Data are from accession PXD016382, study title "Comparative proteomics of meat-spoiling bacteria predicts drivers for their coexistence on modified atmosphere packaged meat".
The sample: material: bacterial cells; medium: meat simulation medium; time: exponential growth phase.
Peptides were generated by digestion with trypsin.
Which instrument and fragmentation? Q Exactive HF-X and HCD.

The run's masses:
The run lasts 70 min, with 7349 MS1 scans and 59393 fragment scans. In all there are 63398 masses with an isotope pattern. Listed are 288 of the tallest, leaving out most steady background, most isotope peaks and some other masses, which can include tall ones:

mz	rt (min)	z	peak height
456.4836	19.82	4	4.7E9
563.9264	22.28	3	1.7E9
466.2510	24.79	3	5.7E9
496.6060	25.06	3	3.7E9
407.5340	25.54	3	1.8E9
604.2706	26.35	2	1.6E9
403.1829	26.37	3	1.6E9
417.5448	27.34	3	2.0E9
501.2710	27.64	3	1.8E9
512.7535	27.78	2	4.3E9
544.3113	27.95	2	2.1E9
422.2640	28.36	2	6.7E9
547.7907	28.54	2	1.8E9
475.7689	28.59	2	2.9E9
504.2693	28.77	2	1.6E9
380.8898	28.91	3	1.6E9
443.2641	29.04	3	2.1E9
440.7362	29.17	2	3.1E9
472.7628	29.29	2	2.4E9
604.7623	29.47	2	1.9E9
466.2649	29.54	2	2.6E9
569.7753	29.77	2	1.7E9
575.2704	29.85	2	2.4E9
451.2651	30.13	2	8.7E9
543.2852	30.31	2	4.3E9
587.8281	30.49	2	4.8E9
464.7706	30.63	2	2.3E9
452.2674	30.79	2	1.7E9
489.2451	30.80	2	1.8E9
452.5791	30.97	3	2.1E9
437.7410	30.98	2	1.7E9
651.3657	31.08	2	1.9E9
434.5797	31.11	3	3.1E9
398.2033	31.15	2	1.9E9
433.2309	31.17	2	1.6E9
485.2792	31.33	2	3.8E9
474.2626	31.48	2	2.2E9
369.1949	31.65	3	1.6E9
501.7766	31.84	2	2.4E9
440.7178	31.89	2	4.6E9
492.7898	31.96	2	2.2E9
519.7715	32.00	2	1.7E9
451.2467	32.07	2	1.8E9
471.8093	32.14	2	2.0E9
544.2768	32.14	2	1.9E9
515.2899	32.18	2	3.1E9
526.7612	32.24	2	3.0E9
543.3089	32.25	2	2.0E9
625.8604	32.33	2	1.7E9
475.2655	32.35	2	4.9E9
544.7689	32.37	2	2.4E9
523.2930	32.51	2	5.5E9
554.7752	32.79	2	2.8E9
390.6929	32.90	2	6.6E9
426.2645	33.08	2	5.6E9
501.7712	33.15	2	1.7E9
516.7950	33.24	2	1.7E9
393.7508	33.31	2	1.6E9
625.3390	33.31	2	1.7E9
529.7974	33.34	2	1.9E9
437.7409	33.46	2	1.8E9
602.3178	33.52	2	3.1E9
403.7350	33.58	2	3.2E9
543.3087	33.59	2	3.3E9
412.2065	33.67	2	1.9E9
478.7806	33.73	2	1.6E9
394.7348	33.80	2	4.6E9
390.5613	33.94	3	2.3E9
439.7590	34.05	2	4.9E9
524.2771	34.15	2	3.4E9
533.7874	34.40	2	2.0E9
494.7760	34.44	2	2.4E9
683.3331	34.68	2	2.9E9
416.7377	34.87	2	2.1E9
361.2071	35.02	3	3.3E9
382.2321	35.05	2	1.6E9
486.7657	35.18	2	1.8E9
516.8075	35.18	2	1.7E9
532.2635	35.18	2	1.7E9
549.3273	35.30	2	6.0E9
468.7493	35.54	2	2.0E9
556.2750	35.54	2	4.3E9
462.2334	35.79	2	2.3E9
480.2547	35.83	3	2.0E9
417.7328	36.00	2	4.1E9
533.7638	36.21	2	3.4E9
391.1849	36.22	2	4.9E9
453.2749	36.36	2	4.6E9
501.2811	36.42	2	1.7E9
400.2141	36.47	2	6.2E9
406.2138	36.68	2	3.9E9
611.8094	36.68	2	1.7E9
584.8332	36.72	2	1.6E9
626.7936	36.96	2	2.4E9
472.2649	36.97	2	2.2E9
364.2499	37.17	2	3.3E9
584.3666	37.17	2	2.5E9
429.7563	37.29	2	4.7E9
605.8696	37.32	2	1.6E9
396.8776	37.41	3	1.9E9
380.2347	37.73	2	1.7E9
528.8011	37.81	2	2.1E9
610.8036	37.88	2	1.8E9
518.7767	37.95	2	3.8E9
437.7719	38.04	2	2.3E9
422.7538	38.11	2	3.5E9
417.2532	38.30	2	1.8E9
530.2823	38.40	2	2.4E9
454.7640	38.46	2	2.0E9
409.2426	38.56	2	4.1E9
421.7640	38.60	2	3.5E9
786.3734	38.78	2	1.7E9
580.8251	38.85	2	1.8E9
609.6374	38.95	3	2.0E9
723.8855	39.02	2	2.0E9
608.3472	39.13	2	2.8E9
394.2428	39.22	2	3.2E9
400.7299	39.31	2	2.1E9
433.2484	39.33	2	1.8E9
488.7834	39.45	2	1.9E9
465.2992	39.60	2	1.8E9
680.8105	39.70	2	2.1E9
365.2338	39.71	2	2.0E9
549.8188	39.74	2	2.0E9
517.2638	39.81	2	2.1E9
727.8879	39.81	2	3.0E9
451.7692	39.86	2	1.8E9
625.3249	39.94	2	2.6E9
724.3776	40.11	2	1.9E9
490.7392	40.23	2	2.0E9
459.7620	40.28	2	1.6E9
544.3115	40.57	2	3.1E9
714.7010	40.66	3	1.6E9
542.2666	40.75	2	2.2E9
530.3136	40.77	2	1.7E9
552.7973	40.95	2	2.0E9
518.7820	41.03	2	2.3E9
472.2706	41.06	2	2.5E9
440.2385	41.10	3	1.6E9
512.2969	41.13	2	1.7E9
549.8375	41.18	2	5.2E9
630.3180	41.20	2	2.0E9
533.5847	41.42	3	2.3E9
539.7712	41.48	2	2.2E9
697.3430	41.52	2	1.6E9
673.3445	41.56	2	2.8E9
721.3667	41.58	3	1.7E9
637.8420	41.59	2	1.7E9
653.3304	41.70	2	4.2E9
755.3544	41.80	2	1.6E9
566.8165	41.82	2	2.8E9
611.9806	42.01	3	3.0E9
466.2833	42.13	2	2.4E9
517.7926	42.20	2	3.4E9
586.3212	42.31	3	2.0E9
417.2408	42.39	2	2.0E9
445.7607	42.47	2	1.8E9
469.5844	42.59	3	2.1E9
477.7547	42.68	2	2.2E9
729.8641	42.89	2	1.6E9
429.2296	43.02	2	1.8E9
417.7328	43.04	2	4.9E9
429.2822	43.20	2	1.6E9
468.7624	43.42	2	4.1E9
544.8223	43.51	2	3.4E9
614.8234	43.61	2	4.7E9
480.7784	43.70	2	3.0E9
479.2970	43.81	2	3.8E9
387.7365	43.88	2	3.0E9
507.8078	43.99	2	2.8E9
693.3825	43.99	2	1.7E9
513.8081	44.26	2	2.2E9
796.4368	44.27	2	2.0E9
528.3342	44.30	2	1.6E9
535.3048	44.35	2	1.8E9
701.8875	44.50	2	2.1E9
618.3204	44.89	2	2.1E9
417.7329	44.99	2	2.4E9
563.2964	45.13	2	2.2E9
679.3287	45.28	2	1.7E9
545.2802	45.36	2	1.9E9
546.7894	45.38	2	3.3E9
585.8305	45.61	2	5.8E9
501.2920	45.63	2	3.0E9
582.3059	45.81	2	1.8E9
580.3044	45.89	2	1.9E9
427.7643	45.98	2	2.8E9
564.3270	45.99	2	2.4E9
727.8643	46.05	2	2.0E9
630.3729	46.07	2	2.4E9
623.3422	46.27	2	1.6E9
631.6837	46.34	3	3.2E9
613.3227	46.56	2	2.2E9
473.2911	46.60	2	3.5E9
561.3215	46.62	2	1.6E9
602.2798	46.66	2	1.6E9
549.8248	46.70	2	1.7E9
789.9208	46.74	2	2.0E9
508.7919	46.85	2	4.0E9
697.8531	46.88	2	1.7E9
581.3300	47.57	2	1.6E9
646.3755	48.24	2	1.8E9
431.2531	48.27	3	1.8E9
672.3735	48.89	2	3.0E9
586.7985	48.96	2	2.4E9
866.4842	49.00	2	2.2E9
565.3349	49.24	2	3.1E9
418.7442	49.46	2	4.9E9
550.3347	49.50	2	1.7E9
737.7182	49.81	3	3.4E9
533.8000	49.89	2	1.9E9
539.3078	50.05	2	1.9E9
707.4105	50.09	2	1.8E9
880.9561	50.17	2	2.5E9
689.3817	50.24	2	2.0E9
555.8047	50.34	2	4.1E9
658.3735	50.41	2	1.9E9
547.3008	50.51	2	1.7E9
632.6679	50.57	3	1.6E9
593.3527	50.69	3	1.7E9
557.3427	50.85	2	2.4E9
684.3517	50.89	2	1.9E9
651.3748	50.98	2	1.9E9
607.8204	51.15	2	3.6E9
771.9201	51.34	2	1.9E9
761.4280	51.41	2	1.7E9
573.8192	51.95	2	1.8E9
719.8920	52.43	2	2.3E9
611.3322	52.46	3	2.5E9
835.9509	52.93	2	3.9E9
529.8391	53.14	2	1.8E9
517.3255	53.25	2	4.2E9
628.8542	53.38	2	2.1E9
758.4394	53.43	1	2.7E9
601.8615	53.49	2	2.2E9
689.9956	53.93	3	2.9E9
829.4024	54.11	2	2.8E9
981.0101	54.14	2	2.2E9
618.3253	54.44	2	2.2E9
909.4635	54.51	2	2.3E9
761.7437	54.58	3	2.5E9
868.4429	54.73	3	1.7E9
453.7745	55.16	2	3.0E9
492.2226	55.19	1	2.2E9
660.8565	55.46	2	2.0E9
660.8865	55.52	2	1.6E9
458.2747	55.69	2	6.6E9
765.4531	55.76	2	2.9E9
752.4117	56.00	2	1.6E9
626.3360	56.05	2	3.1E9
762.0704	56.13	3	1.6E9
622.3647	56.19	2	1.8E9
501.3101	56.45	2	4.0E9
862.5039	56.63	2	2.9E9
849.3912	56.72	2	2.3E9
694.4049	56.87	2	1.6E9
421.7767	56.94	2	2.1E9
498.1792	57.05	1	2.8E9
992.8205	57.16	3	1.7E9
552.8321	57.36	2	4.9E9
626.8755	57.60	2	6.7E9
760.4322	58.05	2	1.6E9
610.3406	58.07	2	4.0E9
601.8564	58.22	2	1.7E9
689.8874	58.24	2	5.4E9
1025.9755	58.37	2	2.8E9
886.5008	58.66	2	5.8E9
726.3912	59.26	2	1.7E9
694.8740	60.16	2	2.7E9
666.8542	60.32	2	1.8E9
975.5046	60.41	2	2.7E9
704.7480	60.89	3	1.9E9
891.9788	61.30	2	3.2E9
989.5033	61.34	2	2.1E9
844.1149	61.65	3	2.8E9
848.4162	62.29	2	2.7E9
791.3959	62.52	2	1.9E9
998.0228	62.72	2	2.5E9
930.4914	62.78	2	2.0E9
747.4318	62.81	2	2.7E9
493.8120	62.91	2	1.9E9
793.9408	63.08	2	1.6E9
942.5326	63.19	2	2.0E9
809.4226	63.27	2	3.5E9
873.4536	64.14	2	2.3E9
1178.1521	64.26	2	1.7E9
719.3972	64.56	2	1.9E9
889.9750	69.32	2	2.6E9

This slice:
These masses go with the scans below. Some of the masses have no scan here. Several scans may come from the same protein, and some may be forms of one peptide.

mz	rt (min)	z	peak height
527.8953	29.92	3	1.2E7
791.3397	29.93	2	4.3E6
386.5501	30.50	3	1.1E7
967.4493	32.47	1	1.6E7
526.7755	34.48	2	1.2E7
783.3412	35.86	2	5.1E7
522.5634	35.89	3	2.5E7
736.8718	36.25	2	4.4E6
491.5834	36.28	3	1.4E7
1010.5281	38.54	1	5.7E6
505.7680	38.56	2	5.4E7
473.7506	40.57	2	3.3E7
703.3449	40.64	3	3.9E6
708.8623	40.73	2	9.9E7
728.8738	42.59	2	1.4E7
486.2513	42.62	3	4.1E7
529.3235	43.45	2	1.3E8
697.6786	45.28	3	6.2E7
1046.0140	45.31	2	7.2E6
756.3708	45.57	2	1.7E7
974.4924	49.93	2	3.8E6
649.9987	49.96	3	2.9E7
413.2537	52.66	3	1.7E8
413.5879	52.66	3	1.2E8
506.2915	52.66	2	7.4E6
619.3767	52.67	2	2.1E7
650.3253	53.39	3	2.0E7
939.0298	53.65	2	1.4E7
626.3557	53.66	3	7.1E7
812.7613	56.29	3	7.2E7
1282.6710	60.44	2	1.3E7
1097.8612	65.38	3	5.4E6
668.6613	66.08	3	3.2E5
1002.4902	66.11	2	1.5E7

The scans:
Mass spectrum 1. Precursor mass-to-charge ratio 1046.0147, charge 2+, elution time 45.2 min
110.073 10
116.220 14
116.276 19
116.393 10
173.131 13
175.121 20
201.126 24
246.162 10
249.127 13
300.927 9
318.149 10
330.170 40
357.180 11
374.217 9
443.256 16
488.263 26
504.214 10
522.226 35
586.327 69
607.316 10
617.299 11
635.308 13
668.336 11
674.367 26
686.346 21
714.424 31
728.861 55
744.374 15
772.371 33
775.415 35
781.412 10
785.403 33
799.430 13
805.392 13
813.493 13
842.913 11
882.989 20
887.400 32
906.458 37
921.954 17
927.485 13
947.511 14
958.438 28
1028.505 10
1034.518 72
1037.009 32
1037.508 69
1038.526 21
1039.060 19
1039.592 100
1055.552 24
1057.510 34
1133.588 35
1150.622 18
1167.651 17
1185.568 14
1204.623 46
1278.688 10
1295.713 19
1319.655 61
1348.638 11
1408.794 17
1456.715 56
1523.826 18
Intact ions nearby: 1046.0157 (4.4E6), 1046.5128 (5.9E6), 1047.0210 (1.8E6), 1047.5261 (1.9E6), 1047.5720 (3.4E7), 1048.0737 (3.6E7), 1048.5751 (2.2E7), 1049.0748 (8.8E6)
Possible sequences:
- FTSADIHDAVQMTSVNQAR - near certain
From: N-acetylglucosamine-6-phosphate deacetylase (C122C_1407, A0ABM9V7J8)
Marked peaks:
y1 175.12
y2 246.16
y3 374.22
y4 488.26
y6 674.37
y7 775.42
y8 906.46
y9 1034.52
y10 1133.59
y11 1204.62
y12 1319.66
y13 1456.72
y13(2+) 728.86
y14(2+) 785.40
y15(2+) 842.91
y17(2+) 921.95
b2 249.13
b5 522.23
b6 635.31
b7 772.37
b8 887.40
b9 958.44
b10 1057.51
b11 1185.57
b3-H2O 318.15
b5-H2O 504.21
b6-H2O 617.30
a6 607.32
a7 744.37
prec-H2O(2+) 1037.01
prec-NH3(2+) 1037.51
imm H 110.07

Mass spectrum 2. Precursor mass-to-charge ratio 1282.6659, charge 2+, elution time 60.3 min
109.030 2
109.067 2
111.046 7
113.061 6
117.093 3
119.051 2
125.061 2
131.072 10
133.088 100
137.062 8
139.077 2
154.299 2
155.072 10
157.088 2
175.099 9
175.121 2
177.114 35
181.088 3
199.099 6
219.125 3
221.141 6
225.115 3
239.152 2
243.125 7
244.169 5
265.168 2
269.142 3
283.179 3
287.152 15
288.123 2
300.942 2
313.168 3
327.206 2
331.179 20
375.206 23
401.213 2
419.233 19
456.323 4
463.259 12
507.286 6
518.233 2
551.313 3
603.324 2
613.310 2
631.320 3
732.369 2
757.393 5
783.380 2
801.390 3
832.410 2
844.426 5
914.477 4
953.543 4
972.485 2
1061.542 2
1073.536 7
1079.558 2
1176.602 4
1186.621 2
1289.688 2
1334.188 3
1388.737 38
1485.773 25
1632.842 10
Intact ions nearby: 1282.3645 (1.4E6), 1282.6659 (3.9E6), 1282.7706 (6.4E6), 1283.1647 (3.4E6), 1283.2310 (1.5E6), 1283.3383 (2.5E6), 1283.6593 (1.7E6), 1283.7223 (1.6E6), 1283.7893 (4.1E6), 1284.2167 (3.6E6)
Possible sequences:
- MVTEGITSLFPTTITQSPENIER - near certain
From: N-acetylglucosamine-6-phosphate deacetylase (C122C_1407, A0ABM9V7J8)
Marked peaks:
y1 175.12
y6 757.39
y7 844.43
y8 972.49
y9 1073.54
y10 1186.62
y13 1485.77
y14 1632.84
b5 518.23
b6 631.32
b7 732.37
b10 1079.56
b11 1176.60
b6-H2O 613.31
b8-H2O 801.39
b9-H2O 914.48
b10-H2O 1061.54
a6 603.32

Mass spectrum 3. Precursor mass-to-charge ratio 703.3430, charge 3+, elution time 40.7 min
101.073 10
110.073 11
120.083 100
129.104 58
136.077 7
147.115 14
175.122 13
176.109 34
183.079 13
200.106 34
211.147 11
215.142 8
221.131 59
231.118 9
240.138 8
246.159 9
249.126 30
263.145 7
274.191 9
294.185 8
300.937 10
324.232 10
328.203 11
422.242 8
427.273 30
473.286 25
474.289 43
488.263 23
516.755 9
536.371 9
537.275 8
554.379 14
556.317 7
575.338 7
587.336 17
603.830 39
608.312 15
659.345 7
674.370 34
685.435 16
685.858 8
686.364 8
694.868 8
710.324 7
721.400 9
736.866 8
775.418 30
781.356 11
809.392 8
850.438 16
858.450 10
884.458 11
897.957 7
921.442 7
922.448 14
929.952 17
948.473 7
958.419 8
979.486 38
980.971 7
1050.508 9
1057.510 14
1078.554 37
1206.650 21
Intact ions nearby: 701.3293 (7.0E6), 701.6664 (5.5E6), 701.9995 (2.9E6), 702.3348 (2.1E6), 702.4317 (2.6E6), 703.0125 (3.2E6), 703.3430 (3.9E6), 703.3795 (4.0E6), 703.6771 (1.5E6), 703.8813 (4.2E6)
Possible sequences:
- FTSADIHDAVQM[+15.9949]TSVNQAR with an M+1 precursor - near certain
From: N-acetylglucosamine-6-phosphate deacetylase (C122C_1407, A0ABM9V7J8)
Marked peaks:
y1 175.12
y2 246.16
y4 488.26
y5 587.34
y6 674.37
y7 775.42
y8 922.45
y9 1050.51
y13(2+) 736.87
y17(2+) 929.95
b2 249.13
b10 1057.51
y8-CH4SO 858.45
y9-H2O(2+) 516.76
y17-CH4SO(2+) 897.96
y17-NH3(2+) 921.44
b2-H2O 231.12
a2 221.13
imm Q 101.07
imm H 110.07
imm F 120.08

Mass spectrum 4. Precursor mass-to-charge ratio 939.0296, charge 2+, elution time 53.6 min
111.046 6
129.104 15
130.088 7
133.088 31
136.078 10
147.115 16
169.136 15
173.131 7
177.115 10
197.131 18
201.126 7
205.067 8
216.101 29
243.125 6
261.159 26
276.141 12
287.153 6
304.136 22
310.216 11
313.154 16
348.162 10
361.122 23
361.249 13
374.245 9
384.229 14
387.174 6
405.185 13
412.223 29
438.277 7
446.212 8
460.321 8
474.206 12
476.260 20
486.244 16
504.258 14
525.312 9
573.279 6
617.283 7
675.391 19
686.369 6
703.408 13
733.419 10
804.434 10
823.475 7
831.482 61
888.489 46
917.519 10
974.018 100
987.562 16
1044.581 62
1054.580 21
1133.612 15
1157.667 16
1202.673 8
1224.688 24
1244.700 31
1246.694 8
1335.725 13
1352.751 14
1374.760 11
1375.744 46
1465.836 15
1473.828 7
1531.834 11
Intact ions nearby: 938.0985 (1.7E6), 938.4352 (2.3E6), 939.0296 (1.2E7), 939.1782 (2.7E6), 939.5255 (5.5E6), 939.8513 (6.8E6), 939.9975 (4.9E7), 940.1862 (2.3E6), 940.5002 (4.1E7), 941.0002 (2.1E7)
Possible sequences:
- TNPVIQGIHLEGPFINK - near certain
From: N-acetylglucosamine-6-phosphate deacetylase (C122C_1407, A0ABM9V7J8)
Marked peaks:
y1 147.12
y2 261.16
y3 374.25
y6 675.39
y7 804.43
y8 917.52
y9 1054.58
y11 1224.69
y12 1352.75
y13 1465.84
y13(2+) 733.42
y15(2+) 831.48
b2 216.10
b3 313.15
b4 412.22
b5 525.31
b8 823.48
b11 1202.67
y1-H2O 129.10
y1-NH3 130.09
y12-NH3 1335.73
a4 384.23
PVI internal 310.22
PVIQ internal 438.28
Probable co-eluting peptide: SIM[+15.9949]GVMSLGVGQGADVTIK (2+, m/z 939.99): b2 201.13, b3 348.16, y3 361.25, b4 405.19, y4 460.32, b5 504.26, y7 703.41, y9 888.49, y10 987.56, y11 1044.58, y12 1157.67, y13 1244.70, y14 1375.74, y16 1531.83

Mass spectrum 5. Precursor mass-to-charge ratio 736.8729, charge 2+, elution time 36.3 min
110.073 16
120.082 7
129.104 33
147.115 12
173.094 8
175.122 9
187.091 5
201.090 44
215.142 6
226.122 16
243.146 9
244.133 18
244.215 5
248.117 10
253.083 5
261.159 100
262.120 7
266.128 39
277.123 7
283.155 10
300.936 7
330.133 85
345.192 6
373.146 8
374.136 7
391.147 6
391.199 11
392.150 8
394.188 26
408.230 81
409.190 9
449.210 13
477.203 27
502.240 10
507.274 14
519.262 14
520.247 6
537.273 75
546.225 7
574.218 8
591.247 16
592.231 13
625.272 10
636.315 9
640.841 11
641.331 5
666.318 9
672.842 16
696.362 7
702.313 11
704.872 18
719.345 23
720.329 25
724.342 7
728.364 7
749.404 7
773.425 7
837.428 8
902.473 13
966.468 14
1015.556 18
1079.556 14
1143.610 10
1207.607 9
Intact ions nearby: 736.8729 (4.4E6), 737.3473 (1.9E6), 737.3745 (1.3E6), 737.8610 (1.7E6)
Possible sequences:
- GAHQLELVTDSM[+15.9949]R - near certain
From: N-acetylglucosamine-6-phosphate deacetylase (C122C_1407, A0ABM9V7J8)
Marked peaks:
y1 175.12
y3 409.19
y5 625.27
y6 724.34
y7 837.43
y8 966.47
y9 1079.56
y10 1207.61
y11(2+) 672.84
b3 266.13
b4 394.19
b5 507.27
b6 636.32
b7 749.40
y3-CH4SO 345.19
y7-CH4SO 773.43
y8-CH4SO 902.47
y9-CH4SO 1015.56
y10-CH4SO 1143.61
y11-CH4SO(2+) 640.84
b3-H2O 248.12
prec-CH4SO(2+) 704.87
prec-NH3(2+) 728.36
imm H 110.07

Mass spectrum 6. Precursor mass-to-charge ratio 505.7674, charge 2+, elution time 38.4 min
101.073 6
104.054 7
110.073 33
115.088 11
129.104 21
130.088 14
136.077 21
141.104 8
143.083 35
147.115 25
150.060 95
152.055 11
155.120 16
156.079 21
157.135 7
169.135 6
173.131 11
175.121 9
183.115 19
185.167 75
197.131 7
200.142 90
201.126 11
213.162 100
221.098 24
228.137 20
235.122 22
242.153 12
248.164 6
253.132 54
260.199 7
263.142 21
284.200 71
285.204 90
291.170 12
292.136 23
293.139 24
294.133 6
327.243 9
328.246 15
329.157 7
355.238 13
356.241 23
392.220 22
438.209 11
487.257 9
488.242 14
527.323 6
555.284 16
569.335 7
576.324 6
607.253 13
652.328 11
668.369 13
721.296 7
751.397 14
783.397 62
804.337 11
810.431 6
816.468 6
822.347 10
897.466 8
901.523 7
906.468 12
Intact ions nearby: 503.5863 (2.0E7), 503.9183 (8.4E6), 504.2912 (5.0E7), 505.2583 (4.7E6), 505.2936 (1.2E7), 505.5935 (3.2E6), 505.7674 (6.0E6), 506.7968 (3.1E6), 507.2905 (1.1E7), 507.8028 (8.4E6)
Possible sequences:
- NIDLYTGSK - near certain
From: N-acetylglucosamine-6-phosphate deacetylase (C122C_1407, A0ABM9V7J8)
Marked peaks:
y1 147.12
y3 291.17
y4 392.22
y5 555.28
y6 668.37
y7 783.40
b2 228.14
y1-H2O 129.10
y1-NH3 130.09
a2 200.14
imm Y 136.08

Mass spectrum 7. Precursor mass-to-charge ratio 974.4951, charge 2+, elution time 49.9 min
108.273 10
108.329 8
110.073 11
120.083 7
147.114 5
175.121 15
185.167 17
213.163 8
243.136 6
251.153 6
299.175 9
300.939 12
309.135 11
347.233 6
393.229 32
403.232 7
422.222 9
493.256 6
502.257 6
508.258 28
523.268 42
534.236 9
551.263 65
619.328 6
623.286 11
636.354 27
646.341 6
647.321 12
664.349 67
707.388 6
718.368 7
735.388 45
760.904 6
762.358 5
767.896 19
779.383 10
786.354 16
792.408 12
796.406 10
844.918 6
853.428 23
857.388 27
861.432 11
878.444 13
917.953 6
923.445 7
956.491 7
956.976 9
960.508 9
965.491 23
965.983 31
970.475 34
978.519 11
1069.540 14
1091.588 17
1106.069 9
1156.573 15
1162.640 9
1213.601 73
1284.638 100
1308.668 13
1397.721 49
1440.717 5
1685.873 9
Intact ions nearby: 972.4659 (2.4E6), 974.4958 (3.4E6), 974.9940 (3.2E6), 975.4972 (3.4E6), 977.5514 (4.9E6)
Possible sequences:
- LENGHLAGSVLAYDDAFR - near certain
From: N-acetylglucosamine-6-phosphate deacetylase (C122C_1407, A0ABM9V7J8)
Marked peaks:
y1 175.12
y3 393.23
y4 508.26
y5 623.29
y6 786.35
y7 857.39
y8 970.48
y9 1069.54
y10 1156.57
y11 1213.60
y12 1284.64
y13 1397.72
y14(2+) 767.90
y15(2+) 796.41
y16(2+) 853.43
y17(2+) 917.95
b2 243.14
b5 551.26
b6 664.35
b7 735.39
b8 792.41
b10 978.52
b11 1091.59
b12 1162.64
b14 1440.72
y16-NH3(2+) 844.92
b5-NH3 534.24
b6-H2O 646.34
b6-NH3 647.32
b9-H2O 861.43
b10-H2O 960.51
b13-NH3 1308.67
a5 523.27
a6 636.35
a7 707.39
prec-H2O(2+) 965.49
prec-NH3(2+) 965.98
VL-CO internal 185.17
VL internal 213.16
HL internal 251.15
NGH internal 309.14
NGHL internal 422.22
imm H 110.07
imm F 120.08

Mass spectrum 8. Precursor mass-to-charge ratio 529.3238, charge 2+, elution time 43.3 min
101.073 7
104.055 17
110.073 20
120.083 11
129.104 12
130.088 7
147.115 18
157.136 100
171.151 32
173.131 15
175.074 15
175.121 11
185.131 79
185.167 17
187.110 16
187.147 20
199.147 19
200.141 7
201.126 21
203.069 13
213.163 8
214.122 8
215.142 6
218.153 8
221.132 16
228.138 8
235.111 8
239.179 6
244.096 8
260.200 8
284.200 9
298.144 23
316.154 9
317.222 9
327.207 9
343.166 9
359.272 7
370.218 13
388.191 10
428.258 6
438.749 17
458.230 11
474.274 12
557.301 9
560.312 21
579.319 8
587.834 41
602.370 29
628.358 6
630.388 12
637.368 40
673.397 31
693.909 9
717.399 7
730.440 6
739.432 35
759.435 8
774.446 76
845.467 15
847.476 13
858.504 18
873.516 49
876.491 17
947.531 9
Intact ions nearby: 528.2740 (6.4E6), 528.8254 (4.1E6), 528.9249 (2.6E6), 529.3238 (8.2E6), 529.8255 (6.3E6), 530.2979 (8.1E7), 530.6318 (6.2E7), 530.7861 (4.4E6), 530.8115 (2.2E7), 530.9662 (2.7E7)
Possible sequences:
- ALVTINEVAK - near certain
From: N-acetylglucosamine-6-phosphate deacetylase (C122C_1407, A0ABM9V7J8)
Marked peaks:
y1 147.12
y2 218.15
y3 317.22
y5 560.31
y6 673.40
y7 774.45
y8 873.52
b2 185.13
b3 284.20
y1-H2O 129.10
y1-NH3 130.09
y2-H2O 200.14
y2-NH3 201.13
y4-H2O 428.26
a2 157.14
NEV internal 343.17
TINE internal 458.23
Probable co-eluting peptide: DSLVNLAHHGASVIR (3+, m/z 530.30): y1 175.12, b2 203.07, b3 316.15, y6 602.37, y7 739.43, y8 876.49, y9 947.53

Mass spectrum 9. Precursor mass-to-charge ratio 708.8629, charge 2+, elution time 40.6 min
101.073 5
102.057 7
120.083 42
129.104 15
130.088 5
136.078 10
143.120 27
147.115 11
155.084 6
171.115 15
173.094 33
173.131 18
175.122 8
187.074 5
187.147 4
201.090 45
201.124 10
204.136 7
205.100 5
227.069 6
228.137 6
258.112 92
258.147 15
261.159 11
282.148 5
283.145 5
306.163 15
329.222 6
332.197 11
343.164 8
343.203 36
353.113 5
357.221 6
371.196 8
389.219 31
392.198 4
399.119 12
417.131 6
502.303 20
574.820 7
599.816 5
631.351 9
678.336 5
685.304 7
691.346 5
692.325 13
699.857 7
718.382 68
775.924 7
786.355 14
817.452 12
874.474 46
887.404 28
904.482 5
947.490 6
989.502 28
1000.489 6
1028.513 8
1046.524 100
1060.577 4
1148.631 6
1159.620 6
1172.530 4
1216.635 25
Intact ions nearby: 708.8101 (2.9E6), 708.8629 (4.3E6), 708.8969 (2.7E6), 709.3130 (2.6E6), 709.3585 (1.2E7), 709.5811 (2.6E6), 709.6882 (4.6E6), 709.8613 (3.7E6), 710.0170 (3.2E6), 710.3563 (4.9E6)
Possible sequences:
- AEGLGDGVSELGGQK - near certain
From: N-acetylglucosamine-6-phosphate deacetylase (C122C_1407, A0ABM9V7J8)
Marked peaks:
y1 147.12
y3 332.20
y4 389.22
y5 502.30
y6 631.35
y7 718.38
y8 817.45
y9 874.47
y10 989.50
y11 1046.52
y12 1159.62
y13 1216.64
b2 201.09
b3 258.11
b4 371.20
y1-H2O 129.10
y1-NH3 130.09
y2-NH3 258.15
y11-H2O 1028.51
y13-H2O(2+) 599.82
a2 173.09
a4 343.20
prec-H2O(2+) 699.86
GL-CO internal 143.12
GL internal 171.12
EG internal 187.07
GLG internal 228.14
GLGD internal 343.16
imm Q 101.07
imm E 102.06
Probable co-eluting peptide: EDGDITTTYDMR (2+, m/z 708.81): y1 175.12, y2 306.16, b4 417.13, y5 685.30, y6 786.36, y7 887.40, y8 1000.49

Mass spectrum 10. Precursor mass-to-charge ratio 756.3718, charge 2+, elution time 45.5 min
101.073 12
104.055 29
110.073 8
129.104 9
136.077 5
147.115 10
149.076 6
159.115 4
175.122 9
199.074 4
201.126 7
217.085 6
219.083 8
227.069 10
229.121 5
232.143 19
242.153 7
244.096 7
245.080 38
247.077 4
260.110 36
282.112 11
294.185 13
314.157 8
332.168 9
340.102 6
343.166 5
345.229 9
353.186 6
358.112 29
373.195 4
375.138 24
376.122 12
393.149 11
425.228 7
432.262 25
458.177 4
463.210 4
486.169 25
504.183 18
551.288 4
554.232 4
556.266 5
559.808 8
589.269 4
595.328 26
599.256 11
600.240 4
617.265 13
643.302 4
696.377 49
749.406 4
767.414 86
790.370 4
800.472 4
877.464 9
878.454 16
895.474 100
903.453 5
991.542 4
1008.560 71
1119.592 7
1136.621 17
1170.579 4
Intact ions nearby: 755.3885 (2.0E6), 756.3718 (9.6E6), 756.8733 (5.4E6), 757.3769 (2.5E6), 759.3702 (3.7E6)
Possible sequences:
- EDMQLQATYSLGR - near certain
From: N-acetylglucosamine-6-phosphate deacetylase (C122C_1407, A0ABM9V7J8)
Marked peaks:
y1 175.12
y2 232.14
y3 345.23
y4 432.26
y5 595.33
y6 696.38
y7 767.41
y8 895.47
y9 1008.56
y10 1136.62
b2 245.08
b3 376.12
b4 504.18
b5 617.27
y7-H2O 749.41
y8-H2O 877.46
y8-NH3 878.45
y9-NH3 991.54
y10-NH3 1119.59
y10-H2O(2+) 559.81
b2-H2O 227.07
b3-H2O 358.11
b4-H2O 486.17
b5-H2O 599.26
b5-NH3 600.24
a2 217.09
a5 589.27
SL internal 201.13
DM-CO internal 219.08
QL internal 242.15
DM internal 247.08
MQ internal 260.11
MQL internal 373.20
DMQ internal 375.14
imm Q 101.07
imm M 104.06
imm Y 136.08

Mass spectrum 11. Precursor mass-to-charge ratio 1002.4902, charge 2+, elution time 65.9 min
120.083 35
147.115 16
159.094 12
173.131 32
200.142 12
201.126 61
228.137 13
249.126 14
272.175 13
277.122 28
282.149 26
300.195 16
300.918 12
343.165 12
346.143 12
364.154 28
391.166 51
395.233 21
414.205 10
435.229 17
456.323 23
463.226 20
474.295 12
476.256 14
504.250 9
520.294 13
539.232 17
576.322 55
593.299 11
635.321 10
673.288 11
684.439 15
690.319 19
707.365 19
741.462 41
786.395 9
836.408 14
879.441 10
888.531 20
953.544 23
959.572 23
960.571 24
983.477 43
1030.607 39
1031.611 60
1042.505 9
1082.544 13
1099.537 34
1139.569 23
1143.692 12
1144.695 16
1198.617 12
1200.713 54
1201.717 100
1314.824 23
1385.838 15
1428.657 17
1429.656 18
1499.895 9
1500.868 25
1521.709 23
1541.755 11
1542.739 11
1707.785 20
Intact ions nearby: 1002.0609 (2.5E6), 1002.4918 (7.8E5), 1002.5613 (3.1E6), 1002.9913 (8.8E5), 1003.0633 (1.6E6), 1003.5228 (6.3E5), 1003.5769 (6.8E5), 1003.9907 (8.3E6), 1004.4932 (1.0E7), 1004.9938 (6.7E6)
Possible sequences:
- FTDVIDDVGYMIDFTPR - near certain
From: N-acetylglucosamine-6-phosphate deacetylase (C122C_1407, A0ABM9V7J8)
Marked peaks:
y2 272.18
y4 520.29
y5 635.32
y7 879.44
y8 1042.51
y9 1099.54
y10 1198.62
y12 1428.66
y13 1541.76
b2 249.13
b3 364.15
b4 463.23
b3-H2O 346.14
a4 435.23
imm F 120.08
y12 iso1 1429.66
Probable co-eluting peptide: FENIDAIGIAAFGPIDIVK (2+, m/z 1002.06): y1 147.12, b2 277.12, b3 391.17, y4 474.30, b4 504.25, y6 684.44, b6 690.32, y7 741.46, y8 888.53, y9 959.57, y10 1030.61, y11 1143.69, y12 1200.71

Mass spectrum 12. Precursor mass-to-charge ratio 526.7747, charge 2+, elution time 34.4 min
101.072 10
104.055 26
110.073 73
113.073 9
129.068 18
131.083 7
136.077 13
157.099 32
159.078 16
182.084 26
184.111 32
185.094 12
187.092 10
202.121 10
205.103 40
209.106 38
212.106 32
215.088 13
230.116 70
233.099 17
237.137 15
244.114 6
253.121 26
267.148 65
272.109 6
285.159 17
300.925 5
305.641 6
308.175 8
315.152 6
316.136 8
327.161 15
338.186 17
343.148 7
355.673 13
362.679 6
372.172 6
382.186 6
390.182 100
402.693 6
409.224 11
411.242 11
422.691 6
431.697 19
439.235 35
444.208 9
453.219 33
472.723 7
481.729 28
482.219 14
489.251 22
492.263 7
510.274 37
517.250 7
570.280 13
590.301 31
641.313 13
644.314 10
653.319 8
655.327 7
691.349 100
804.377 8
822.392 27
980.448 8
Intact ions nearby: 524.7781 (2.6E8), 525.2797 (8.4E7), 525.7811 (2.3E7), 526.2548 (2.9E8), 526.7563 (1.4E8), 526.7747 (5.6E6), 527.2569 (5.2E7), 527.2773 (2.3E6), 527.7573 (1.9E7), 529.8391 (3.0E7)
Possible sequences: not identified

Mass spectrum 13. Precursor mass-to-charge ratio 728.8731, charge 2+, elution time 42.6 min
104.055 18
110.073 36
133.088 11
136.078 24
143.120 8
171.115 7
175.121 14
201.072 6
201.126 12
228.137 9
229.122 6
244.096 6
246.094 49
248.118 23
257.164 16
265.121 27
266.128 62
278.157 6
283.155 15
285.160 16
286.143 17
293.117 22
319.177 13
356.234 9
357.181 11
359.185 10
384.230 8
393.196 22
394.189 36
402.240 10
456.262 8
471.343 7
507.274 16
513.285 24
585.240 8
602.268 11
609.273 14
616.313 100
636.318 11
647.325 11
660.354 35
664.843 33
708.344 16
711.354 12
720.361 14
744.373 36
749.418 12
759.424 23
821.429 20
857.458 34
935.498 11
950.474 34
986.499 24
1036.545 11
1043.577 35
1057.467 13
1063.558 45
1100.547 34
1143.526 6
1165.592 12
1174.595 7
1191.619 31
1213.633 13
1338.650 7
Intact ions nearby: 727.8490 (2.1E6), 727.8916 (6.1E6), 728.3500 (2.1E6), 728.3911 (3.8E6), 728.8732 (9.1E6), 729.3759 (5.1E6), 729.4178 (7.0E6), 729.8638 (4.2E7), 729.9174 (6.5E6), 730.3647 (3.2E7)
Compared with scan 5, this peptide measures about 16.00 Da lighter. The peaks in common include scan 5's b3, b4, b5, b6 and y1. Shifted by that mass: that scan's y3 to 393.20, y5 to 609.27, y6 to 708.34, y7 to 821.43, y8 to 950.47.
Possible sequences:
- GAHQLELVTDSMR - near certain
From: N-acetylglucosamine-6-phosphate deacetylase (C122C_1407, A0ABM9V7J8)
Marked peaks:
y1 175.12
y3 393.20
y5 609.27
y6 708.34
y7 821.43
y8 950.47
y9 1063.56
y10 1191.62
y11(2+) 664.84
b3 266.13
b4 394.19
b5 507.27
b6 636.32
y10-NH3 1174.60
b3-H2O 248.12
prec-NH3(2+) 720.36
imm M 104.06
imm H 110.07
Probable co-eluting peptide: MNLNELQPAEGSR (2+, m/z 729.86): b2 246.09, y3 319.18, b5 602.27, y6 616.31, y7 744.37, y8 857.46, y9 986.50, y10 1100.55, y11 1213.63

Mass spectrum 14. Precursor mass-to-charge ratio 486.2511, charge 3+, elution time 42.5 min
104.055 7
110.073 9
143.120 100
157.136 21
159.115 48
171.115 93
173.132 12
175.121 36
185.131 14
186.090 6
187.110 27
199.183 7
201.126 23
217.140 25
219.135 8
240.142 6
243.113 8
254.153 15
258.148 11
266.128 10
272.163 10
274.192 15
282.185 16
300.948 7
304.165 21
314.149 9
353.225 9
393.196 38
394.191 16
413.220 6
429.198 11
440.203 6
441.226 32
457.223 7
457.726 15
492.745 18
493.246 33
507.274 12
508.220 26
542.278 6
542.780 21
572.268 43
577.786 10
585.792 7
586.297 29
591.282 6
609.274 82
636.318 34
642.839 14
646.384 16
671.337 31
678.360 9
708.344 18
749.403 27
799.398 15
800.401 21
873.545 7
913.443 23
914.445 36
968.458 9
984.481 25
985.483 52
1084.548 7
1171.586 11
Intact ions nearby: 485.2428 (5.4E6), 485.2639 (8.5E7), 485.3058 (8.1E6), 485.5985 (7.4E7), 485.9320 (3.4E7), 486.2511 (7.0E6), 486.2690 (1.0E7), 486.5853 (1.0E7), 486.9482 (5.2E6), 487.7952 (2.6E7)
The same neutral mass as scan 13, in a different charge state and at about the same time. Recurring here: that scan's b3, b4, b5, b6, y1, y3, y5 and y6.
Possible sequences:
- GAHQLELVTDSMR - near certain
From: N-acetylglucosamine-6-phosphate deacetylase (C122C_1407, A0ABM9V7J8)
Marked peaks:
y1 175.12
y3 393.20
y4 508.22
y5 609.27
y6 708.34
b3 266.13
b4 394.19
b5 507.27
b6 636.32
b7 749.40
imm M 104.06
imm H 110.07

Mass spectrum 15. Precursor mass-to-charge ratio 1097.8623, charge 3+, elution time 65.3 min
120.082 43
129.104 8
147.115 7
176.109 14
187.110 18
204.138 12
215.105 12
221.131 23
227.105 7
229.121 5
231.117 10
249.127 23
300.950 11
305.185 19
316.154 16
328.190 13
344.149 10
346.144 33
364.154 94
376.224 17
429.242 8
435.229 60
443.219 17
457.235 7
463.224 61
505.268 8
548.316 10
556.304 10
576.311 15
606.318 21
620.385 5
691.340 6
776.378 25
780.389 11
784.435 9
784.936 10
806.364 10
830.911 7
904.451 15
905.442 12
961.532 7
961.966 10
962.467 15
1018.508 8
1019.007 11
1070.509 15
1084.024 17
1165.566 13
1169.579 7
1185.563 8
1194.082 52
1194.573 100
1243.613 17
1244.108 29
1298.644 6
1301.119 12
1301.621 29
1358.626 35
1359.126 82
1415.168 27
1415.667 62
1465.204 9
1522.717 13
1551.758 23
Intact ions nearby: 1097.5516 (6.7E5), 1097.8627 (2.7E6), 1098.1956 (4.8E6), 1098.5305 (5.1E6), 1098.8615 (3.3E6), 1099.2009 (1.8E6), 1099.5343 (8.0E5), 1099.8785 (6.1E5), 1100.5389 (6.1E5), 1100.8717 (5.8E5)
Relative to scan 11, this peptide measures about 1287.60 Da heavier. The peaks in common include that scan's b2, b3 and b4.
Possible sequences:
- FTDVIDDVGYMIDFTPRDDDELITEATGK - near certain
From: N-acetylglucosamine-6-phosphate deacetylase (C122C_1407, A0ABM9V7J8)
Marked peaks:
y1 147.12
y2 204.14
y3 305.19
y4 376.22
y5 505.27
y6 606.32
y9 961.53
y14(2+) 780.39
y15(2+) 830.91
y16(2+) 904.45
y17(2+) 961.97
y18(2+) 1018.51
y19(2+) 1084.02
y20(2+) 1165.57
y21(2+) 1194.08
y22(2+) 1243.61
y23(2+) 1301.12
y24(2+) 1358.63
y25(2+) 1415.17
b2 249.13
b3 364.15
b4 463.22
b5 576.31
b6 691.34
b7 806.36
b8 905.44
b9 962.47
y1-H2O 129.10
y2-NH3 187.11
y21-NH3(2+) 1185.56
b2-H2O 231.12
b3-H2O 346.14
a2 221.13
a4 435.23
a5 548.32
DV internal 215.11
ID internal 229.12
TDV internal 316.15
DVI internal 328.19
IDD internal 344.15
TDVI internal 429.24
DVID internal 443.22
imm F 120.08
y18(2+) iso1 1019.01
y22(2+) iso1 1244.11
y23(2+) iso1 1301.62
y24(2+) iso1 1359.13
y25(2+) iso1 1415.67

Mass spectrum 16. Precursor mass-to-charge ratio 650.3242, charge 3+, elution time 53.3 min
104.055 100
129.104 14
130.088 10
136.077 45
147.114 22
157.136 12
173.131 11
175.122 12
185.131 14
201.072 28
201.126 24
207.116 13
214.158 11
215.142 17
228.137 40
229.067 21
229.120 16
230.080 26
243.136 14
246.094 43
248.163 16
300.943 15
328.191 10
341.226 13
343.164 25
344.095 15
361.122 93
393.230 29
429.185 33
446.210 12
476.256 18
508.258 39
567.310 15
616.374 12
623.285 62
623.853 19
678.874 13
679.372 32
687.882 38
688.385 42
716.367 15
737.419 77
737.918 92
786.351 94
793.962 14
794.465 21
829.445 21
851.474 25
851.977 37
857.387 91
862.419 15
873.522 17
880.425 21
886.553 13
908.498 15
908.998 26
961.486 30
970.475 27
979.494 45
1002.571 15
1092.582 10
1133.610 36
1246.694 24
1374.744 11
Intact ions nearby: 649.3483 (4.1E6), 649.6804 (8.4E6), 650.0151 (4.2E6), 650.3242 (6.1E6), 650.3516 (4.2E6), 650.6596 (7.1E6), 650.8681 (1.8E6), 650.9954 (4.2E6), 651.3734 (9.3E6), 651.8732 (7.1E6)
Relative to scan 7, this peptide measures about 0.98 Da heavier. Shared peaks include scan 7's b2, y1, y3, y4, y5, y6, y7 and y8. Shifted by that mass: that scan's b10 to 979.49, b11 to 1092.58.
Possible sequences:
- LEN[+0.9840]GHLAGSVLAYDDAFR - very likely
From: N-acetylglucosamine-6-phosphate deacetylase (C122C_1407, A0ABM9V7J8)
Marked peaks:
y1 175.12
y3 393.23
y4 508.26
y5 623.29
y6 786.35
y7 857.39
y8 970.48
b2 243.14
b9 880.43
b10 979.49
b11 1092.58
b9-H2O 862.42
b10-H2O 961.49
a2 215.14
imm Y 136.08

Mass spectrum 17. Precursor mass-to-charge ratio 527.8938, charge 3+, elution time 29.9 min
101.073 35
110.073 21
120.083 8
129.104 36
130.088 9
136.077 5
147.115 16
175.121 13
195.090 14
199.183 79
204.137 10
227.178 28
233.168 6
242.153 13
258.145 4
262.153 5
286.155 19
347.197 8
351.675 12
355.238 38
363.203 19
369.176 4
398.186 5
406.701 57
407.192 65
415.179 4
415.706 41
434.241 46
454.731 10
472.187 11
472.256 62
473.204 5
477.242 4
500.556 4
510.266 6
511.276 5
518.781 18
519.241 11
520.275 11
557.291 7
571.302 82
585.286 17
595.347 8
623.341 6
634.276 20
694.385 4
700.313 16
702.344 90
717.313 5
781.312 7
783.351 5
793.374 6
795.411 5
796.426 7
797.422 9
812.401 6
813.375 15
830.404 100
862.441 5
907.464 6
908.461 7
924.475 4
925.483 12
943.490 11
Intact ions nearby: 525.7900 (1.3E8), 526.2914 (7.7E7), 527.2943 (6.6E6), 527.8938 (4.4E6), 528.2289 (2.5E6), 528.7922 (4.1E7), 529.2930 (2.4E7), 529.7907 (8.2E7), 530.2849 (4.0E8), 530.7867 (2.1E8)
Possible sequences:
- HGGYGLDTM[+15.9949]DGDAEK - very likely
From: N-acetylglucosamine-6-phosphate deacetylase (C122C_1407, A0ABM9V7J8)
Marked peaks:
y1 147.12
y3 347.20
y6 634.28
y7 781.31
b2 195.09
b4 415.18
b6 585.29
b7 700.31
y1-H2O 129.10
y1-NH3 130.09
y2-H2O 258.15
y7-CH4SO 717.31
b8-H2O 783.35
a6 557.29
imm H 110.07
imm Y 136.08
Probable co-eluting peptide: LLQMHATSR (2+, m/z 528.79): y1 175.12, b2 227.18, y2 262.15, b3 355.24, y3 363.20, y4 434.24, y5 571.30, b5 623.34, y6 702.34, y7 830.40, y8 943.49

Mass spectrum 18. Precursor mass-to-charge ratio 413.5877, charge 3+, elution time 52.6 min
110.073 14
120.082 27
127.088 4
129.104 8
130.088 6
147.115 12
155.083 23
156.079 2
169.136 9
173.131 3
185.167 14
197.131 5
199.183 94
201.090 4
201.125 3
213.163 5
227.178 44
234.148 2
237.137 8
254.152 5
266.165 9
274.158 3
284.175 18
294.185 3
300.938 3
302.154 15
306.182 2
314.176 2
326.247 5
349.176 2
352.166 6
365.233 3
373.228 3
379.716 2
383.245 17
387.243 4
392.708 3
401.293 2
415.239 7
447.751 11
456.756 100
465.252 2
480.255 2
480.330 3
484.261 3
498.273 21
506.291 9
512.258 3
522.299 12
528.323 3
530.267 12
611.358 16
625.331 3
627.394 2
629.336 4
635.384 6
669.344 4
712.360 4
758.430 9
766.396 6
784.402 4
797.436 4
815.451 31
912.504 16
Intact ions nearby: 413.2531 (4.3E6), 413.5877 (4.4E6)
Possible sequences:
- LIVPGFIDVHK with an M+1 precursor - near certain
From: N-acetylglucosamine-6-phosphate deacetylase (C122C_1407, A0ABM9V7J8)
Marked peaks:
y1 147.12
y2 284.18
y3 383.25
y4 498.27
y5 611.36
y5(2+) 306.18
y6 758.43
y6(2+) 379.72
y7 815.45
y8 912.50
y8(2+) 456.76
y9(2+) 506.29
b2 227.18
b3 326.25
b6 627.39
y1-H2O 129.10
y1-NH3 130.09
y2-H2O 266.17
y3-H2O 365.23
y7-H2O 797.44
y8-H2O(2+) 447.75
a2 199.18
PG-CO internal 127.09
PG internal 155.08
VP-CO internal 169.14
IV-CO internal 185.17
VP internal 197.13
IV internal 213.16
VH internal 237.14
VPG internal 254.15
PGF internal 302.15
DVH internal 352.17
PGFI internal 415.24
IDVH internal 465.25
PGFID internal 530.27
PGFIDV internal 629.34
imm H 110.07
imm F 120.08

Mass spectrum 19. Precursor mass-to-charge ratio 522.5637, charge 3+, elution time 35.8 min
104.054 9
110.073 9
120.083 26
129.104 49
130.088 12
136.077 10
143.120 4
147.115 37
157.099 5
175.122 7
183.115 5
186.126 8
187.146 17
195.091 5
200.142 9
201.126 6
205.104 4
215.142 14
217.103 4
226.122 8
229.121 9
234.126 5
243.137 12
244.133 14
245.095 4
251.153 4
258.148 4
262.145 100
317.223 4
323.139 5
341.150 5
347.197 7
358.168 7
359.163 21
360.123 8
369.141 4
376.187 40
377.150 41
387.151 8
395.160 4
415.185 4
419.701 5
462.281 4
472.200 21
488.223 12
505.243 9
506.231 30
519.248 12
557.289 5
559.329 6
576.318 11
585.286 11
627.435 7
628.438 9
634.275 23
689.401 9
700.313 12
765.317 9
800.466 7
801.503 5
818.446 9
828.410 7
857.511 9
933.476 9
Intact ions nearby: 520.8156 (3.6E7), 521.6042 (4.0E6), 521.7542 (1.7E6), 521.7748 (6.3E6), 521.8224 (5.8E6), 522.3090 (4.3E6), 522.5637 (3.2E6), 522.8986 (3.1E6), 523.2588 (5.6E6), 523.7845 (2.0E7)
Against scan 17, this peptide measures about 15.99 Da lighter. Recurring here: scan 17's b2, b6, b7, y1, y3 and y6. Shifted by that mass: scan 17's y7 to 765.32.
Possible sequences:
- HGGYGLDTMDGDAEK - near certain
From: N-acetylglucosamine-6-phosphate deacetylase (C122C_1407, A0ABM9V7J8)
Marked peaks:
y1 147.12
y3 347.20
y5 519.25
y6 634.28
y7 765.32
b2 195.09
b5 472.20
b6 585.29
b7 700.31
y1-H2O 129.10
y1-NH3 130.09
y2-H2O 258.15
a6 557.29
imm M 104.05
imm H 110.07
imm Y 136.08

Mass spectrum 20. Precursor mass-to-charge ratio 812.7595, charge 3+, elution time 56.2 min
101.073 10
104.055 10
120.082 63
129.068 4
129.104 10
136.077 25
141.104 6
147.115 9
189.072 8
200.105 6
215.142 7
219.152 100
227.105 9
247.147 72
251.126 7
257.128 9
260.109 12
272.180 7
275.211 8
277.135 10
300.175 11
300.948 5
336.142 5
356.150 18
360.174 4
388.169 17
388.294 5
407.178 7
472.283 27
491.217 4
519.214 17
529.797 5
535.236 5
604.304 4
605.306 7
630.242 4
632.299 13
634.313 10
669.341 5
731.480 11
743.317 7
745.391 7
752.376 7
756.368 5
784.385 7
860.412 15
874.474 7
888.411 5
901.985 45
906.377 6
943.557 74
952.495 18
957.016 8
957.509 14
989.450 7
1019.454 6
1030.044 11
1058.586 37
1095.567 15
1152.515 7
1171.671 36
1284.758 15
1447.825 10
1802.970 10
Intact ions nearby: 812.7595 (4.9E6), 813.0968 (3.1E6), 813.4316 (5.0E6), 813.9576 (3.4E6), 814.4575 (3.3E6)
Possible sequences:
- VFMGAQPEEYIIDPDTELLKK - near certain
From: N-acetylglucosamine-6-phosphate deacetylase (C122C_1407, A0ABM9V7J8)
Marked peaks:
y1 147.12
y2 275.21
y3 388.29
y6 731.48
y8 943.56
y8(2+) 472.28
y9 1058.59
y9(2+) 529.80
y10 1171.67
y11 1284.76
y12 1447.83
y15 1802.97
y15(2+) 901.99
y18(2+) 1030.04
y19(2+) 1095.57
b2 247.15
b6 634.31
b8 860.41
b9 989.45
b10 1152.52
y1-H2O 129.10
y16-H2O(2+) 957.02
y16-NH3(2+) 957.51
a2 219.15
GA internal 129.07
MG internal 189.07
AQ internal 200.11
PE internal 227.11
GAQ internal 257.13
MGA internal 260.11
FMG internal 336.14
PEE internal 356.15
MGAQ internal 388.17
FMGA internal 407.18
PEEY internal 519.21
PEEYI internal 632.30
PEEYII internal 745.39
imm Q 101.07
imm M 104.06
imm F 120.08
imm Y 136.08

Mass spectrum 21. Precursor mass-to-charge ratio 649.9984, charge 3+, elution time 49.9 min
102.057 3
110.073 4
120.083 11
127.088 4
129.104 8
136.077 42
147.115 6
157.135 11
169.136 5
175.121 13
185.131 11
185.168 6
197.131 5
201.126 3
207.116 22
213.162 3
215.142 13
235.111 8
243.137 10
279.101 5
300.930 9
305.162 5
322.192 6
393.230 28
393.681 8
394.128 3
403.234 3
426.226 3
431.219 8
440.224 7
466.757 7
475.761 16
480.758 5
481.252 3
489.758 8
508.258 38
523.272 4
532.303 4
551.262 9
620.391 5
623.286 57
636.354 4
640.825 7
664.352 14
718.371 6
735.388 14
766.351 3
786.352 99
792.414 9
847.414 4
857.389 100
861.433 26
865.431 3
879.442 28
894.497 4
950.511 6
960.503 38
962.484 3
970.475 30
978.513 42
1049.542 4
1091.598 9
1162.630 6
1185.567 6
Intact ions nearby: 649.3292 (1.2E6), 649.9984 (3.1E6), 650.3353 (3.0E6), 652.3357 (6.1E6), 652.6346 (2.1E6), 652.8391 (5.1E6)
The same neutral mass as scan 7, at another charge and at about the same time. Shared peaks include scan 7's b12, y1, y3, y4, y5, y6, y7 and y8.
Possible sequences:
- LENGHLAGSVLAYDDAFR - near certain
From: N-acetylglucosamine-6-phosphate deacetylase (C122C_1407, A0ABM9V7J8)
Marked peaks:
y1 175.12
y2 322.19
y3 393.23
y4 508.26
y5 623.29
y6 786.35
y6(2+) 393.68
y7 857.39
y8 970.48
b2 243.14
b5 551.26
b6 664.35
b7 735.39
b8 792.41
b9 879.44
b9(2+) 440.22
b10 978.51
b10(2+) 489.76
b11 1091.60
b12 1162.63
y2-NH3 305.16
b9-H2O 861.43
b9-H2O(2+) 431.22
b10-H2O 960.50
b10-H2O(2+) 480.76
a2 215.14
a5 523.27
a6 636.35
LA-CO internal 157.14
LA internal 185.13
VL-CO internal 185.17
AY-CO internal 207.12
VL internal 213.16
AY internal 235.11
YD internal 279.10
YDD internal 394.13
imm E 102.06
imm H 110.07
imm F 120.08
imm Y 136.08

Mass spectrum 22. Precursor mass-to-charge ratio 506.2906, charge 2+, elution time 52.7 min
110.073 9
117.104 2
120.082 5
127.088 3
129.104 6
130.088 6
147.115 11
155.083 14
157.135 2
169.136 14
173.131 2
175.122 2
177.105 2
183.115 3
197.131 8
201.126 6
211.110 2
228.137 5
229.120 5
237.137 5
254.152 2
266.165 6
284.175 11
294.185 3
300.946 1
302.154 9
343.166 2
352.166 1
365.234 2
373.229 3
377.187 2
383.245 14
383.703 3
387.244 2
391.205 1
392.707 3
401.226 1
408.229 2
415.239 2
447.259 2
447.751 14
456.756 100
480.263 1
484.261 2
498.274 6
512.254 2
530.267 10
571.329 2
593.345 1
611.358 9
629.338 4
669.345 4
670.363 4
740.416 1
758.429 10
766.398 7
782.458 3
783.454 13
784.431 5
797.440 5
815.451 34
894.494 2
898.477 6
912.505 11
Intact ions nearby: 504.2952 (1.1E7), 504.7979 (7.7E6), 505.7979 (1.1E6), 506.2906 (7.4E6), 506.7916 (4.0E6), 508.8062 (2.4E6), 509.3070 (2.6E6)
Possible sequences:
- VPGFIDVHK - near certain
From: N-acetylglucosamine-6-phosphate deacetylase (C122C_1407, A0ABM9V7J8)
Marked peaks:
y1 147.12
y2 284.18
y3 383.25
y4 498.27
y5 611.36
y6 758.43
y7 815.45
y7(2+) 408.23
y8 912.51
y8(2+) 456.76
b2 197.13
b3 254.15
b4 401.23
b6 629.34
y1-H2O 129.10
y1-NH3 130.09
y2-H2O 266.17
y3-H2O 365.23
y4-H2O 480.26
y5-H2O 593.35
y6-H2O 740.42
y7-H2O 797.44
y8-H2O 894.49
y8-H2O(2+) 447.75
a2 169.14
a4 373.23
PG-CO internal 127.09
PG internal 155.08
ID-CO internal 201.13
ID internal 229.12
VH internal 237.14
PGF internal 302.15
DVH internal 352.17
PGFI internal 415.24
PGFID internal 530.27
imm H 110.07
imm F 120.08

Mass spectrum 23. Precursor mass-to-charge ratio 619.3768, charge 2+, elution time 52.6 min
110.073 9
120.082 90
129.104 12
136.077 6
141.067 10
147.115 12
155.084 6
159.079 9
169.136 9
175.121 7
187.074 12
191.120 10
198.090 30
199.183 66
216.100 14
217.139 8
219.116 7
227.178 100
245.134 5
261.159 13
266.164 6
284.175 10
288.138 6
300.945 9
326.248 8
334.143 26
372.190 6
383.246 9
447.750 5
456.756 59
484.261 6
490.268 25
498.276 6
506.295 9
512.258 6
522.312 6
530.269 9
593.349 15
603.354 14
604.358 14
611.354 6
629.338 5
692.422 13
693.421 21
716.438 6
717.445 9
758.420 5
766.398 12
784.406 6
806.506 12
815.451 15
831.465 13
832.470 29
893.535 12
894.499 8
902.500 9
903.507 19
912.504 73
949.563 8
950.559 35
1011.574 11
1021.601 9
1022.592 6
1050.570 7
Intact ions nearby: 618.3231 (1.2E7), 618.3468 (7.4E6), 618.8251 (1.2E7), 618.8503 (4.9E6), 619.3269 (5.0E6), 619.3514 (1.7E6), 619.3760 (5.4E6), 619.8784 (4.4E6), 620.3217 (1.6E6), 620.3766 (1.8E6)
Compared with scan 22, the neutral mass is about 226.17 Da heavier. The two peak together, so the shorter may have broken off the longer in the ion source. Shared peaks include scan 22's y1, y2, y3, y4, y5, y7, y8 and y8(2+).
Possible sequences:
- LIVPGFIDVHK - near certain
From: N-acetylglucosamine-6-phosphate deacetylase (C122C_1407, A0ABM9V7J8)
Marked peaks:
y1 147.12
y2 284.18
y3 383.25
y4 498.28
y5 611.35
y7 815.45
y8 912.50
y8(2+) 456.76
y9 1011.57
y9(2+) 506.30
b2 227.18
b3 326.25
y1-H2O 129.10
y2-H2O 266.16
y5-H2O 593.35
y8-H2O 894.50
y8-H2O(2+) 447.75
a2 199.18
PG internal 155.08
PGFID internal 530.27
PGFIDV internal 629.34
imm H 110.07
imm F 120.08
Probable co-eluting peptide: GSAAGSLVAYALR (2+, m/z 618.35): y1 175.12, b3 216.10, y4 522.31, y6 692.42, y9 949.56

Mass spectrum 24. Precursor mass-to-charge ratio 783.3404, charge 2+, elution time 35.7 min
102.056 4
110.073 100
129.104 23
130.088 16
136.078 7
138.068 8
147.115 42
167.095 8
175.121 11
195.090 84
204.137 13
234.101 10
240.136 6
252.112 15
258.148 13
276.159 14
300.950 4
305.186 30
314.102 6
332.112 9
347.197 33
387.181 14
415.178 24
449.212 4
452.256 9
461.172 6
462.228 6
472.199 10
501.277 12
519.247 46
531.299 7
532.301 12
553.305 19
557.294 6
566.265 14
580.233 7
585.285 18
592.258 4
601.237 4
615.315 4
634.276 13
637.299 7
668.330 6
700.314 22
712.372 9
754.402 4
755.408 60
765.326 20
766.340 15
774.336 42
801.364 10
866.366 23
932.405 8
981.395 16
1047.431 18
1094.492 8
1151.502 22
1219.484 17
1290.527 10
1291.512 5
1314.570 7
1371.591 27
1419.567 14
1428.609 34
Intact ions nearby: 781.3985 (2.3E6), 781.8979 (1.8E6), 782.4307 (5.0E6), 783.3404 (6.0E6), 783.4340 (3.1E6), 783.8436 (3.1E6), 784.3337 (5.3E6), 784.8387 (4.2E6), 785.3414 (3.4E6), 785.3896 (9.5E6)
The same neutral mass as scan 19, at another charge and at about the same time. The peaks in common include scan 19's b2, b5, b6, b7, y1, y3, y5 and y6.
Possible sequences:
- HGGYGLDTMDGDAEK - near certain
From: N-acetylglucosamine-6-phosphate deacetylase (C122C_1407, A0ABM9V7J8)
Marked peaks:
y1 147.12
y2 276.16
y3 347.20
y4 462.23
y5 519.25
y6 634.28
y8 866.37
y9 981.40
y11 1151.50
y12 1314.57
y13 1371.59
y14 1428.61
b2 195.09
b3 252.11
b4 415.18
b5 472.20
b6 585.29
b7 700.31
b8 801.36
b9 932.41
b10 1047.43
b12 1219.48
b13 1290.53
b14 1419.57
y1-H2O 129.10
y1-NH3 130.09
y2-H2O 258.15
b3-H2O 234.10
b12-H2O(2+) 601.24
a2 167.10
a4 387.18
a6 557.29
prec-H2O(2+) 774.34
YGLD internal 449.21
imm E 102.06
imm H 110.07
imm Y 136.08

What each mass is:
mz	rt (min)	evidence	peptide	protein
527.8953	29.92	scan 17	HGGYGLDTM[+15.9949]DGDAEK	N-acetylglucosamine-6-phosphate deacetylase (A0ABM9V7J8)
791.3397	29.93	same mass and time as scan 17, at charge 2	HGGYGLDTM[+15.9949]DGDAEK	N-acetylglucosamine-6-phosphate deacetylase (A0ABM9V7J8)
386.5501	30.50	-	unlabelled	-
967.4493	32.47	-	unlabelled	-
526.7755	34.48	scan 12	unlabelled	-
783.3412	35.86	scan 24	HGGYGLDTMDGDAEK	N-acetylglucosamine-6-phosphate deacetylase (A0ABM9V7J8)
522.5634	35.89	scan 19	HGGYGLDTMDGDAEK	N-acetylglucosamine-6-phosphate deacetylase (A0ABM9V7J8)
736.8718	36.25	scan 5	GAHQLELVTDSM[+15.9949]R	N-acetylglucosamine-6-phosphate deacetylase (A0ABM9V7J8)
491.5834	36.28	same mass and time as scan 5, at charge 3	GAHQLELVTDSM[+15.9949]R	N-acetylglucosamine-6-phosphate deacetylase (A0ABM9V7J8)
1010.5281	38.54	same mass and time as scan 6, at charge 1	NIDLYTGSK	N-acetylglucosamine-6-phosphate deacetylase (A0ABM9V7J8)
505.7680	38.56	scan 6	NIDLYTGSK	N-acetylglucosamine-6-phosphate deacetylase (A0ABM9V7J8)
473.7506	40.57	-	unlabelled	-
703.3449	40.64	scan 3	FTSADIHDAVQM[+15.9949]TSVNQAR with an M+1 precursor	N-acetylglucosamine-6-phosphate deacetylase (A0ABM9V7J8)
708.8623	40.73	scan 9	AEGLGDGVSELGGQK	N-acetylglucosamine-6-phosphate deacetylase (A0ABM9V7J8)
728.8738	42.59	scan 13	GAHQLELVTDSMR	N-acetylglucosamine-6-phosphate deacetylase (A0ABM9V7J8)
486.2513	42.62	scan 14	GAHQLELVTDSMR	N-acetylglucosamine-6-phosphate deacetylase (A0ABM9V7J8)
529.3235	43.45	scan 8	ALVTINEVAK	N-acetylglucosamine-6-phosphate deacetylase (A0ABM9V7J8)
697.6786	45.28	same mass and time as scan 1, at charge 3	FTSADIHDAVQMTSVNQAR	N-acetylglucosamine-6-phosphate deacetylase (A0ABM9V7J8)
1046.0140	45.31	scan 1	FTSADIHDAVQMTSVNQAR	N-acetylglucosamine-6-phosphate deacetylase (A0ABM9V7J8)
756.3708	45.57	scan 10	EDMQLQATYSLGR	N-acetylglucosamine-6-phosphate deacetylase (A0ABM9V7J8)
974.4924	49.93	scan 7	LENGHLAGSVLAYDDAFR	N-acetylglucosamine-6-phosphate deacetylase (A0ABM9V7J8)
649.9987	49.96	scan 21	LENGHLAGSVLAYDDAFR	N-acetylglucosamine-6-phosphate deacetylase (A0ABM9V7J8)
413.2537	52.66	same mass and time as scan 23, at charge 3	LIVPGFIDVHK	N-acetylglucosamine-6-phosphate deacetylase (A0ABM9V7J8)
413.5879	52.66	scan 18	LIVPGFIDVHK with an M+1 precursor	N-acetylglucosamine-6-phosphate deacetylase (A0ABM9V7J8)
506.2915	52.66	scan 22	VPGFIDVHK	N-acetylglucosamine-6-phosphate deacetylase (A0ABM9V7J8)
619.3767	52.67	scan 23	LIVPGFIDVHK	N-acetylglucosamine-6-phosphate deacetylase (A0ABM9V7J8)
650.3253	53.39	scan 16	LEN[+0.9840]GHLAGSVLAYDDAFR	N-acetylglucosamine-6-phosphate deacetylase (A0ABM9V7J8)
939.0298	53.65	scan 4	TNPVIQGIHLEGPFINK	N-acetylglucosamine-6-phosphate deacetylase (A0ABM9V7J8)
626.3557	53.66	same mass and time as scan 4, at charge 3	TNPVIQGIHLEGPFINK	N-acetylglucosamine-6-phosphate deacetylase (A0ABM9V7J8)
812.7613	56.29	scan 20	VFMGAQPEEYIIDPDTELLKK	N-acetylglucosamine-6-phosphate deacetylase (A0ABM9V7J8)
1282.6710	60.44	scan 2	MVTEGITSLFPTTITQSPENIER	N-acetylglucosamine-6-phosphate deacetylase (A0ABM9V7J8)
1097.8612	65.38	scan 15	FTDVIDDVGYMIDFTPRDDDELITEATGK	N-acetylglucosamine-6-phosphate deacetylase (A0ABM9V7J8)
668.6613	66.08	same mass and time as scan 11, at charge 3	FTDVIDDVGYMIDFTPR	N-acetylglucosamine-6-phosphate deacetylase (A0ABM9V7J8)
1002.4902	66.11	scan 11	FTDVIDDVGYMIDFTPR	N-acetylglucosamine-6-phosphate deacetylase (A0ABM9V7J8)

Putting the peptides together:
- Scans 1, 2, 3, 4, 5, 6, 7, 8, 9, 10, 11, 13, 14, 15, 16, 17, 18, 19, 20, 21, 22, 23 and 24: 15 peptides of N-acetylglucosamine-6-phosphate deacetylase (C122C_1407, A0ABM9V7J8). These scans cover residues 14-22, 31-85, 93-163, 269-296, 306-323, 328-346 and 370-382 of its 388 residues.